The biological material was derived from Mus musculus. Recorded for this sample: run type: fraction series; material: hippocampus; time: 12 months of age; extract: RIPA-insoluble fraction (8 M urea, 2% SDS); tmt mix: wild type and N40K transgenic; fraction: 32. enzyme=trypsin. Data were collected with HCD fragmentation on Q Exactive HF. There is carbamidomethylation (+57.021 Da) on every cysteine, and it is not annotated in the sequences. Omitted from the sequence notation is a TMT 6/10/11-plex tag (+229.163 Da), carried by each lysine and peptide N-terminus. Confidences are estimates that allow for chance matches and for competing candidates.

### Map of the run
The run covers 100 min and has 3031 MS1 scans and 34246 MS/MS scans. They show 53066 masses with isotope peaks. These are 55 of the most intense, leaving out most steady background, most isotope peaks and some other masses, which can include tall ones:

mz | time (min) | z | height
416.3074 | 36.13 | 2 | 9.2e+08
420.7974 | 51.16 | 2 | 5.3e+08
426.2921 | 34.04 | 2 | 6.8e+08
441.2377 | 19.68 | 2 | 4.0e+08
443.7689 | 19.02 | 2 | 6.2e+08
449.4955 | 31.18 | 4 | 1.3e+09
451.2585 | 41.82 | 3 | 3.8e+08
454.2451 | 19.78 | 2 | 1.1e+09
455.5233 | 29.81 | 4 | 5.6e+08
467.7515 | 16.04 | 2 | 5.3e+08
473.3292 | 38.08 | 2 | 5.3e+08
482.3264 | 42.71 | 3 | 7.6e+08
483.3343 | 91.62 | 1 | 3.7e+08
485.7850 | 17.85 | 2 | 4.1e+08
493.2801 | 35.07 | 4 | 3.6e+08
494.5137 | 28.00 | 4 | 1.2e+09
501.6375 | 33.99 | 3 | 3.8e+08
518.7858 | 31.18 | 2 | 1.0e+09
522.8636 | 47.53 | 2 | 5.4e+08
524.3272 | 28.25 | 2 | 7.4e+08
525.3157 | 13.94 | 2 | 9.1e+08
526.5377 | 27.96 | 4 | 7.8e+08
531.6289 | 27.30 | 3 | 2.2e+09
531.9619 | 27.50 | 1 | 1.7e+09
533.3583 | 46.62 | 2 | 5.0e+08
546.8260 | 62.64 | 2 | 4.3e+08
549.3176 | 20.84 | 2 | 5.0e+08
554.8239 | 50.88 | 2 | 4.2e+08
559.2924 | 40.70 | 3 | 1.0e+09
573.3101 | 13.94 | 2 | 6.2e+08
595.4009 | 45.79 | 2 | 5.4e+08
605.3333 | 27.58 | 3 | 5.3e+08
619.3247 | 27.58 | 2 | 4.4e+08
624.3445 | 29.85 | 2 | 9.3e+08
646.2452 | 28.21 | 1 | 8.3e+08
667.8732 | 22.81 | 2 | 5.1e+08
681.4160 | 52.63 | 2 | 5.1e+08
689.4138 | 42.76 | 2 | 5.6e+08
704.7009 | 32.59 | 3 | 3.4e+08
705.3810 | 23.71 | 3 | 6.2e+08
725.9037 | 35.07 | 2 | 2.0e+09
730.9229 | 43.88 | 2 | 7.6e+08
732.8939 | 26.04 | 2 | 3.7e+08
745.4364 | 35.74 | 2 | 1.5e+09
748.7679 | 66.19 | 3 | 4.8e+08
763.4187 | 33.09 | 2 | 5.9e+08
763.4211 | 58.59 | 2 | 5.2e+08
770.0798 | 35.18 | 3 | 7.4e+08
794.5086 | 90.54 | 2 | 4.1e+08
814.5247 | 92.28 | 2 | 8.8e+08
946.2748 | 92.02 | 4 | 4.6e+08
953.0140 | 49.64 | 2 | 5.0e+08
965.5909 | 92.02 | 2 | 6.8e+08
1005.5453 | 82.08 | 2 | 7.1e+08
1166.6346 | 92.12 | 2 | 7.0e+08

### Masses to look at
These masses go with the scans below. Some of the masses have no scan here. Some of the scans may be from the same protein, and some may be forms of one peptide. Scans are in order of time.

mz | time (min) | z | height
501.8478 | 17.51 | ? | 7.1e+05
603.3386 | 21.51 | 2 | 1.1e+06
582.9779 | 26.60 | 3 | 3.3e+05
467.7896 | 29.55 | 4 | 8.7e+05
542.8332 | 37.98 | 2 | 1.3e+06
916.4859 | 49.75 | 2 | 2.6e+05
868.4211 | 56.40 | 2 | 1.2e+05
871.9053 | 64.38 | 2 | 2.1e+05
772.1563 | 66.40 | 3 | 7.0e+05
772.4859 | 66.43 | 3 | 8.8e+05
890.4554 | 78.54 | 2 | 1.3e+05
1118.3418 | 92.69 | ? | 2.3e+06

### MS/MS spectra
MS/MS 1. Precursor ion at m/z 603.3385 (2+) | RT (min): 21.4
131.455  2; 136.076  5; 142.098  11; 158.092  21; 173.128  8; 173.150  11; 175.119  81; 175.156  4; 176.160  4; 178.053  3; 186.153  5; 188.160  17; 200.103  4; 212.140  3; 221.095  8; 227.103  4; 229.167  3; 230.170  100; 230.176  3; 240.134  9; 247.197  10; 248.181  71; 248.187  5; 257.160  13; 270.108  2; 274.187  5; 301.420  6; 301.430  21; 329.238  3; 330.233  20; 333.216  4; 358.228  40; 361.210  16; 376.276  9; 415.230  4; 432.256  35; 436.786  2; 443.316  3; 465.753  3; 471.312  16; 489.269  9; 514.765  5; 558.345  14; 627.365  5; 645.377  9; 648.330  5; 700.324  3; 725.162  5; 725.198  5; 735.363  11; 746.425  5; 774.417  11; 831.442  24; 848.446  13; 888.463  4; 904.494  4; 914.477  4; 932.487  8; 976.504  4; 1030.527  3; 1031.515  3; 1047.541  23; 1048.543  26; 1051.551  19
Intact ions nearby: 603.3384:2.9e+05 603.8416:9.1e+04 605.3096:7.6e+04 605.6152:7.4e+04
Peak labels:
* 175.119 = y1+
* 274.187 = y2+
* 432.256 = y4+
* 648.330 = y6+
* 735.363 = y7+
* 848.446 = y8+
* 358.228 = b1+
* 471.312 = b2+
* 558.345 = b3+
* 645.377 = b4+
* 774.417 = b5+
* 831.442 = b6+
* 932.487 = b7+
* 158.092 = y1-NH3+
* 257.160 = y2-NH3+
* 415.230 = y4-NH3+
* 627.365 = b4-H2O+
* 914.477 = b7-H2O+
* 330.233 = a1+
* 443.316 = a2+
* 746.425 = a5+
* 904.494 = a7+
* 230.170 = cleaved tag
Sequences that fit:
#1 QLSSEGTVR - secure
Protein: E3 ubiquitin-protein ligase makorin-2 (Mkrn2, Q9ERV1)

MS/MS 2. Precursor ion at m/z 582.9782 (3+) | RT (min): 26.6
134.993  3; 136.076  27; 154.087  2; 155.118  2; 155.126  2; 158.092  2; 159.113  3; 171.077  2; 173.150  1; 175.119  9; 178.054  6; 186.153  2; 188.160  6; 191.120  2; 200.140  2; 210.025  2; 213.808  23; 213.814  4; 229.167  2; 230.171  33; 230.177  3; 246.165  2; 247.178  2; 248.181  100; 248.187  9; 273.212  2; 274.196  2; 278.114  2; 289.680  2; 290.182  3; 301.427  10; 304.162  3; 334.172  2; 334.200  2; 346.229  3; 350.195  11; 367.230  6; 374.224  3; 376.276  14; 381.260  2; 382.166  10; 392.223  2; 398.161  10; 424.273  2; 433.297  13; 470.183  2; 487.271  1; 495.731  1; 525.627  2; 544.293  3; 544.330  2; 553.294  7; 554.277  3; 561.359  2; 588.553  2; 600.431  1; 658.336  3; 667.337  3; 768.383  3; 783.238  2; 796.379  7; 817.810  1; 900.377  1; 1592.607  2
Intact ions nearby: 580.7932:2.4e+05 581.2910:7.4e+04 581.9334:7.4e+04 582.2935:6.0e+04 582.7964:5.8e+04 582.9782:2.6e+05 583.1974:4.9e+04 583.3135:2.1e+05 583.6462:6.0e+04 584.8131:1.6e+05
Peak labels:
* 376.276 = y1+
* 433.297 = y2+
* 561.359 = y3+
* 367.230 = b1+
* 553.294 = b3+
* 667.337 = b4+
* 334.172 = b4++
* 796.379 = b5+
* 544.330 = y3-NH3+
* 768.383 = a5+
* 136.076 = Y immonium
* 230.171 = cleaved tag
Sequences that fit:
#1 HGENEYNLQGK - secure
Protein: 6-phosphofructo-2-kinase/fructose-2, 6-biphosphatase 3 splice variant 2 (Pfkfb3, A7UAK5)

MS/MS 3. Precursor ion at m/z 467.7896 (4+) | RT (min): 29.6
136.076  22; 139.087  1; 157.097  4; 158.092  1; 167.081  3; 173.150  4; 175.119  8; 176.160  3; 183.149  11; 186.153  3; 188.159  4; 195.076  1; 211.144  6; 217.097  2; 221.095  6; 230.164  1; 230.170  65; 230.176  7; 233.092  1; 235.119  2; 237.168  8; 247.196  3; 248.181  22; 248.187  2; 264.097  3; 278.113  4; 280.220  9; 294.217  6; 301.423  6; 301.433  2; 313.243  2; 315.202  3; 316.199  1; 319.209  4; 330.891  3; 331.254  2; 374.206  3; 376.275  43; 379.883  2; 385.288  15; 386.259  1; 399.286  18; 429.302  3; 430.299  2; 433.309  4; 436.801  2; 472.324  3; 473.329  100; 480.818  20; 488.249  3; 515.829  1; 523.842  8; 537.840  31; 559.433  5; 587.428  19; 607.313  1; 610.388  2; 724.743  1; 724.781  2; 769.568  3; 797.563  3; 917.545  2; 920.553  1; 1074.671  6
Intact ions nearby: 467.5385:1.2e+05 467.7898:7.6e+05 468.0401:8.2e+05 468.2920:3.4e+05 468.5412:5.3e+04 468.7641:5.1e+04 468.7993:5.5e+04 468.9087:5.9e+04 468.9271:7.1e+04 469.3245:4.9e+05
Peak labels:
* 376.275 = y1+
* 473.329 = y2+
* 237.168 = y2++
* 610.388 = y3+
* 587.428 = b1+
* 294.217 = b1++
* 797.563 = b3+
* 399.286 = b3++
* 480.818 = b4++
* 1074.671 = b5+
* 537.840 = b5++
* 559.433 = a1+
* 769.568 = a3+
* 183.149 = internal-PI-CO
* 211.144 = internal-PI
* 235.119 = internal-HP
* 278.113 = internal-YN
* 374.206 = internal-PIY
* 488.249 = internal-PIYN
* 136.076 = Y immonium
* 230.170 = cleaved tag
Sequences that fit:
#1 KPIYNPSHPK - secure
Protein: Ectonucleotide pyrophosphatase/phosphodiesterase family member 1 (Enpp1, P06802)

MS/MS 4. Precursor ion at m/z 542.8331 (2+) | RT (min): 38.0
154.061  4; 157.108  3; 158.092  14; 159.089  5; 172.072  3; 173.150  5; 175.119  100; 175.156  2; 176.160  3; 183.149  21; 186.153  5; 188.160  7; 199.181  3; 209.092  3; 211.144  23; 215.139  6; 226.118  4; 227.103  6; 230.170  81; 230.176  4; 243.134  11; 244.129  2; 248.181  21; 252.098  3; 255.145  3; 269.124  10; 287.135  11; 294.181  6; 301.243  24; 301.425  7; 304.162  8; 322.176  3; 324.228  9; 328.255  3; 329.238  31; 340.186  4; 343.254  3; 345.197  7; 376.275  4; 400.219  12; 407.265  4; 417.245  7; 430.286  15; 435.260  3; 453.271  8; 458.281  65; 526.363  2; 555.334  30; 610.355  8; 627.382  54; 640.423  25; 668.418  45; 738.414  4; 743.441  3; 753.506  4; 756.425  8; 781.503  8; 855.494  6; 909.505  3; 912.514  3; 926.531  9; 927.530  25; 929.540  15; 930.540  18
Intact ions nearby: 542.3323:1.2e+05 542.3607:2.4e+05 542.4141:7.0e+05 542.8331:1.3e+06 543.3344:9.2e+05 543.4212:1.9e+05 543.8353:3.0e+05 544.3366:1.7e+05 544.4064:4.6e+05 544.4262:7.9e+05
Peak labels:
* 175.119 = y1+
* 304.162 = y2+
* 417.245 = y3+
* 627.382 = y5+
* 756.425 = y6+
* 329.238 = b1+
* 458.281 = b2+
* 555.334 = b3+
* 668.418 = b4+
* 781.503 = b5+
* 157.108 = y1-H2O+
* 158.092 = y1-NH3+
* 287.135 = y2-NH3+
* 400.219 = y3-NH3+
* 610.355 = y5-NH3+
* 738.414 = y6-H2O+
* 301.243 = a1+
* 430.286 = a2+
* 640.423 = a4+
* 753.506 = a5+
* 183.149 = internal-PI-CO
* 209.092 = internal-EP-H2O
* 211.144 = internal-PI
* 215.139 = internal-IE-CO
* 227.103 = internal-EP
* 243.134 = internal-IE
* 322.176 = internal-EPI-H2O
* 324.228 = internal-PII
* 340.186 = internal-EPI
* 453.271 = internal-EPII
* 230.170 = cleaved tag
Sequences that fit:
#1 VEPIIER - secure
Protein: DBH-like monooxygenase protein 1 (Moxd1, Q9CXI3)

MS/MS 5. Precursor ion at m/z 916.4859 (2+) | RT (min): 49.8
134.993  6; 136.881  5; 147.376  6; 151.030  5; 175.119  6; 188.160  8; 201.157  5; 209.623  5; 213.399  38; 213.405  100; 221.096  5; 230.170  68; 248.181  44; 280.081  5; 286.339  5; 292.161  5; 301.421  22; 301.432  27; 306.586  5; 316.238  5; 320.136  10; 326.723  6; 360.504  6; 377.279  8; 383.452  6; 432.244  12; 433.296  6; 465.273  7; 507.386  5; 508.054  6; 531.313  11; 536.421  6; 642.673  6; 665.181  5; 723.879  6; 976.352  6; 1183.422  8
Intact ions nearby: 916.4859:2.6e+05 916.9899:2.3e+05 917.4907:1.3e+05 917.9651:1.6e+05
Peak labels: -
Sequences that fit: no peptide assigned

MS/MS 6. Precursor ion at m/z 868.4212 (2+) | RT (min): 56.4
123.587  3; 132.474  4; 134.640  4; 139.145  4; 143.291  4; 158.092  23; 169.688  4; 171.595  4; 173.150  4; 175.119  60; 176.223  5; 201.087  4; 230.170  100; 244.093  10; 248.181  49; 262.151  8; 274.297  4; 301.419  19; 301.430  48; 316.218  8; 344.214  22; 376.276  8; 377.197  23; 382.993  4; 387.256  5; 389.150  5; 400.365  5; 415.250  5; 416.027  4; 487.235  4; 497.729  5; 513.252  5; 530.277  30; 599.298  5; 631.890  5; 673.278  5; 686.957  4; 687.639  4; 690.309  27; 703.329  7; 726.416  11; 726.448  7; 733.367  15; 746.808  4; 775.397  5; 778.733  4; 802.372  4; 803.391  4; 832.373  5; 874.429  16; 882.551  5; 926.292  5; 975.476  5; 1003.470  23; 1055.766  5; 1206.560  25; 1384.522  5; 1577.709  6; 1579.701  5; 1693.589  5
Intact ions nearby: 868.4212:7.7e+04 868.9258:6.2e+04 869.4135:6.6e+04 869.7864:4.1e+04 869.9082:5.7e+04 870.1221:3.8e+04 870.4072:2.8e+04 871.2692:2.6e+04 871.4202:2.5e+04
Peak labels:
* 175.119 = y1+
* 377.197 = y3+
* 733.367 = y6+
* 1206.560 = y10+
* 344.214 = b1+
* 415.250 = b2+
* 530.277 = b3+
* 690.309 = b4+
* 803.391 = b5+
* 874.429 = b6+
* 1003.470 = b7+
* 158.092 = y1-NH3+
* 513.252 = b3-NH3+
* 673.278 = b4-NH3+
* 316.218 = a1+
* 387.256 = a2+
* 775.397 = a5+
* 975.476 = a7+
* 201.087 = internal-AE
* 244.093 = internal-NE
* 389.150 = internal-DCL
* 230.170 = cleaved tag
Sequences that fit:
#1 NADCLAELNEAMR - secure
Protein: Interferon regulatory factor 2-binding protein 1 (Irf2bp1, Q8R3Y8)

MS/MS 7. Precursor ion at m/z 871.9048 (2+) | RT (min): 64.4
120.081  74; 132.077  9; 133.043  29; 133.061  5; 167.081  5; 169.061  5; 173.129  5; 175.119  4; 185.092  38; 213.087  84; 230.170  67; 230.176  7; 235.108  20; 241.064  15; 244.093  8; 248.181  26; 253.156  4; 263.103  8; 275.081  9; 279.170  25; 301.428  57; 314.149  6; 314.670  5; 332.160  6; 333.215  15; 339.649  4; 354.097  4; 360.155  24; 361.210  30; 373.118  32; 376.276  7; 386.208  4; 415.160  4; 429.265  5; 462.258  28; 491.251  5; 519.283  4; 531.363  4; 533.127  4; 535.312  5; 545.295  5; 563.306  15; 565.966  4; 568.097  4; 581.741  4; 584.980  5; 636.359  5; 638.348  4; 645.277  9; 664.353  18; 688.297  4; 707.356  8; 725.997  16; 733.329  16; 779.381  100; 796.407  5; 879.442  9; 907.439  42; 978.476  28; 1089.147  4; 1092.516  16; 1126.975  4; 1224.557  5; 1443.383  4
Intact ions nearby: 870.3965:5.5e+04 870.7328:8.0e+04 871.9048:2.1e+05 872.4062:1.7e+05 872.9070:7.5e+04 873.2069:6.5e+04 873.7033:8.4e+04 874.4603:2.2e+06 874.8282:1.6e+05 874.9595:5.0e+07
Peak labels:
* 279.170 = y2+
* 491.251 = y4+
* 361.210 = b1+
* 462.258 = b2+
* 563.306 = b3+
* 664.353 = b4+
* 779.381 = b5+
* 907.439 = b6+
* 978.476 = b7+
* 1092.516 = b8+
* 545.295 = b3-H2O+
* 333.215 = a1+
* 535.312 = a3+
* 636.359 = a4+
* 879.442 = a6+
* 360.155 = internal-PDF
* 373.118 = internal-CPD
* 120.081 = F immonium
* 133.043 = C(cam) immonium
* 230.170 = cleaved tag
Sequences that fit:
#1 MTTTDQANCPDFL - secure
Protein: Apolipoprotein D (Apod, P51910)

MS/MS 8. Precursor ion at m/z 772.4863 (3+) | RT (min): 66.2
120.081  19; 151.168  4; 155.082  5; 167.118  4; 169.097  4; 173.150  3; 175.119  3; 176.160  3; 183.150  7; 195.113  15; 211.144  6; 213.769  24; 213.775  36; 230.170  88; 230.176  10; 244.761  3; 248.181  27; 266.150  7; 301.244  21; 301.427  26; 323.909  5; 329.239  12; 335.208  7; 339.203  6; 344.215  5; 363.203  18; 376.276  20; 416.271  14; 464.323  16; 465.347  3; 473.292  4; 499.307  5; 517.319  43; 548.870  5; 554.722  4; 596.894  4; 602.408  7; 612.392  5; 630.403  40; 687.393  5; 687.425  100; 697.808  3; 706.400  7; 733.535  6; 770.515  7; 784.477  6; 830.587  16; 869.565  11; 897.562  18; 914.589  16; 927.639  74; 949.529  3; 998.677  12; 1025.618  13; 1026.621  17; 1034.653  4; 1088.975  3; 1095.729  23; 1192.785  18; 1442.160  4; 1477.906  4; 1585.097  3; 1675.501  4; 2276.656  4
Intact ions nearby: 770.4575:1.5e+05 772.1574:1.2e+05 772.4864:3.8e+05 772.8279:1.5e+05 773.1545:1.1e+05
Peak labels:
* 376.276 = y1+
* 733.535 = y2+
* 830.587 = y3+
* 927.639 = y4+
* 464.323 = y4++
* 998.677 = y5+
* 1095.729 = y6+
* 1192.785 = y7+
* 596.894 = y7++
* 329.239 = b1+
* 416.271 = b2+
* 517.319 = b3+
* 630.403 = b4+
* 687.425 = b5+
* 784.477 = b6+
* 897.562 = b7+
* 1025.618 = b8+
* 499.307 = b3-H2O+
* 612.392 = b4-H2O+
* 301.244 = a1+
* 602.408 = a4+
* 869.565 = a7+
* 155.082 = internal-GP
* 167.118 = internal-PP-CO
* 169.097 = internal-PA
* 183.150 = internal-PL-CO
* 195.113 = internal-PP
* 211.144 = internal-PL
* 266.150 = internal-PPA
* 339.203 = internal-PLQ
* 363.203 = internal-PPPA
* 230.170 = cleaved tag
* 1026.621 = b8+ iso1
Sequences that fit:
#1 VSTLGPLQPPPAPPKK with an M+1 precursor - secure
Protein: Liprin-alpha 4 (Ppfia4, B8QI36)

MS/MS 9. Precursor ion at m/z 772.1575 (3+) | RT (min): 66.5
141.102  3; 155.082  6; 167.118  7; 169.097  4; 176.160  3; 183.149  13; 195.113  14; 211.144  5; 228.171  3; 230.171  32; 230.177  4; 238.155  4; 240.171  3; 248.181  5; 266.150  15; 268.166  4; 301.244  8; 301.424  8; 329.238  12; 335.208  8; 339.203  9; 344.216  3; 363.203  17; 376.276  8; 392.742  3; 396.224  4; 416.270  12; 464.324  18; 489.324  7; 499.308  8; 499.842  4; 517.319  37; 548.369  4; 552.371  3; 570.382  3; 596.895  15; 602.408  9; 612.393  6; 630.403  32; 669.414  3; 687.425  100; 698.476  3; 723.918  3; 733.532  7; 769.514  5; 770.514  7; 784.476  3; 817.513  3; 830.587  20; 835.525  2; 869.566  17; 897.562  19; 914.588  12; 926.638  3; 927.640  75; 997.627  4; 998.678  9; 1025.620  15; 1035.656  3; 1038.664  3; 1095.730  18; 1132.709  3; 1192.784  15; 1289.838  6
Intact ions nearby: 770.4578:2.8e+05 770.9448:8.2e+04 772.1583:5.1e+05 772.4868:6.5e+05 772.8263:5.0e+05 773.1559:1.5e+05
Peak labels:
* 376.276 = y1+
* 733.532 = y2+
* 830.587 = y3+
* 927.640 = y4+
* 464.324 = y4++
* 998.678 = y5+
* 499.842 = y5++
* 1095.730 = y6+
* 548.369 = y6++
* 1192.784 = y7+
* 596.895 = y7++
* 1289.838 = y8+
* 329.238 = b1+
* 416.270 = b2+
* 517.319 = b3+
* 630.403 = b4+
* 687.425 = b5+
* 784.476 = b6+
* 897.562 = b7+
* 1025.620 = b8+
* 499.308 = b3-H2O+
* 612.393 = b4-H2O+
* 669.414 = b5-H2O+
* 301.244 = a1+
* 489.324 = a3+
* 602.408 = a4+
* 869.566 = a7+
* 997.627 = a8+
* 141.102 = internal-PA-CO
* 155.082 = internal-GP
* 167.118 = internal-PP-CO
* 169.097 = internal-PA
* 183.149 = internal-PL-CO
* 195.113 = internal-PP
* 211.144 = internal-PL
* 266.150 = internal-PPA
* 268.166 = internal-LGP
* 339.203 = internal-PLQ
* 363.203 = internal-PPPA
* 396.224 = internal-GPLQ
* 552.371 = internal-PPK
* 817.513 = internal-PPAPPK
* 230.171 = cleaved tag
Sequences that fit:
#1 VSTLGPLQPPPAPPKK - secure
Protein: Liprin-alpha 4 (Ppfia4, B8QI36)

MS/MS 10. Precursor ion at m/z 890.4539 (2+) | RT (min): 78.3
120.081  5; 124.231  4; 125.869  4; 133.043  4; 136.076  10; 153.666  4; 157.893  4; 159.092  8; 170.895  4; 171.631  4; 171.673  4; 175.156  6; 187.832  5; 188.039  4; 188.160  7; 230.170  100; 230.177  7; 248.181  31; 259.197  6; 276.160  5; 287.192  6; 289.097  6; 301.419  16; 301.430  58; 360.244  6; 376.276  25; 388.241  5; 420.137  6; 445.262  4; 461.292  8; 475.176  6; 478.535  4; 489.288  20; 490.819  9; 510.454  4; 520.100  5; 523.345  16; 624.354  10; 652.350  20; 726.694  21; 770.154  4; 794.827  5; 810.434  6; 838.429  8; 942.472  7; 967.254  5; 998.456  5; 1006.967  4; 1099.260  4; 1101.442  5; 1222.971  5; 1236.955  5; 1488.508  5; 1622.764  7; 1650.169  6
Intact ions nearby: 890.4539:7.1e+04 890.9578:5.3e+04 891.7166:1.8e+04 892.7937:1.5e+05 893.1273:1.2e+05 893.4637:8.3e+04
Peak labels:
* 376.276 = y1+
* 523.345 = y2+
* 942.472 = y5+
* 287.192 = b1+
* 388.241 = b2+
* 489.288 = b3+
* 652.350 = b4+
* 838.429 = b5+
* 998.456 = b6+
* 259.197 = a1+
* 360.244 = a2+
* 461.292 = a3+
* 624.354 = a4+
* 810.434 = a5+
* 420.137 = internal-CQM
* 475.176 = internal-WCQ
* 120.081 = F immonium
* 133.043 = C(cam) immonium
* 136.076 = Y immonium
* 159.092 = W immonium
* 230.170 = cleaved tag
Sequences that fit:
#1 GTTYWCQMFK - secure
Protein: DBH-like monooxygenase protein 1 (Moxd1, Q9CXI3)

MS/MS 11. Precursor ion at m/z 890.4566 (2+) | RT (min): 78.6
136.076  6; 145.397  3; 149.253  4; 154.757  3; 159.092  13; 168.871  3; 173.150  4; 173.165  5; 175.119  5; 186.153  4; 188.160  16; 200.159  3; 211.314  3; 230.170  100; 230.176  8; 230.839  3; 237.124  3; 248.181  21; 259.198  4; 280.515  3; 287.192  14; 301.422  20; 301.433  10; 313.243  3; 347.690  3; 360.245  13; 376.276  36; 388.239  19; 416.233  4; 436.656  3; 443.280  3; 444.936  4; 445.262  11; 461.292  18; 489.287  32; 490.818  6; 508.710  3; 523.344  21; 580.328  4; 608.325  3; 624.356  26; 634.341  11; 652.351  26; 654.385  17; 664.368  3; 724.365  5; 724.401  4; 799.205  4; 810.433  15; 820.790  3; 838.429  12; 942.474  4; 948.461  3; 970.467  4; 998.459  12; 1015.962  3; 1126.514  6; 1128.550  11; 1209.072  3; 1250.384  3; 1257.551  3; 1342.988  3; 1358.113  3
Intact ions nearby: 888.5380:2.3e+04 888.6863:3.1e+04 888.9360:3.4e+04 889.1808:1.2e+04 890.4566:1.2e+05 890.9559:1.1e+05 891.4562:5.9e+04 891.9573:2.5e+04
The same precursor as scan 10 and at about the same time. Recurring here: that scan's b2+, b3+, b4+, b5+, b6+, y1+, y2+ and y5+.
Peak labels:
* 376.276 = y1+
* 523.344 = y2+
* 654.385 = y3+
* 942.474 = y5+
* 1128.550 = y6+
* 287.192 = b1+
* 388.239 = b2+
* 489.287 = b3+
* 652.351 = b4+
* 838.429 = b5+
* 998.459 = b6+
* 1126.514 = b7+
* 1257.551 = b8+
* 634.341 = b4-H2O+
* 259.198 = a1+
* 360.245 = a2+
* 461.292 = a3+
* 624.356 = a4+
* 810.433 = a5+
* 970.467 = a6+
* 136.076 = Y immonium
* 159.092 = W immonium
* 230.170 = cleaved tag
Sequences that fit:
#1 GTTYWCQMFK - secure
Protein: DBH-like monooxygenase protein 1 (Moxd1, Q9CXI3)

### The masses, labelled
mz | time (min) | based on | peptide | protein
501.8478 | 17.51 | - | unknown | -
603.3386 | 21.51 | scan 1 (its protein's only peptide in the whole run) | QLSSEGTVR | Mkrn2 (rests on one peptide)
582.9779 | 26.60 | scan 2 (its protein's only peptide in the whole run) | HGENEYNLQGK | Pfkfb3 (rests on one peptide)
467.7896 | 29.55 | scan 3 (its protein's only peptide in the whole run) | KPIYNPSHPK | Enpp1 (rests on one peptide)
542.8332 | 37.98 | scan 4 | VEPIIER | Moxd1
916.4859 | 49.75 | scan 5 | unknown | -
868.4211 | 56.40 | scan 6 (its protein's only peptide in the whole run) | NADCLAELNEAMR | Irf2bp1 (rests on one peptide)
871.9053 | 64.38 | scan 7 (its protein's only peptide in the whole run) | MTTTDQANCPDFL | Apod (rests on one peptide)
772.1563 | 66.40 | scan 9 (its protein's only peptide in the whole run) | VSTLGPLQPPPAPPKK | Ppfia4 (rests on one peptide)
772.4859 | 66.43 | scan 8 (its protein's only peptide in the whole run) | VSTLGPLQPPPAPPKK with an M+1 precursor | Ppfia4 (rests on one peptide)
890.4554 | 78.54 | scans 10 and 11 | GTTYWCQMFK | Moxd1
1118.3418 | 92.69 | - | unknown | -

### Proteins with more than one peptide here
- Scans 4, 10 and 11: 2 peptides of DBH-like monooxygenase protein 1 (Moxd1, Q9CXI3). These scans cover residues 200-209 and 222-228 of its 613 residues.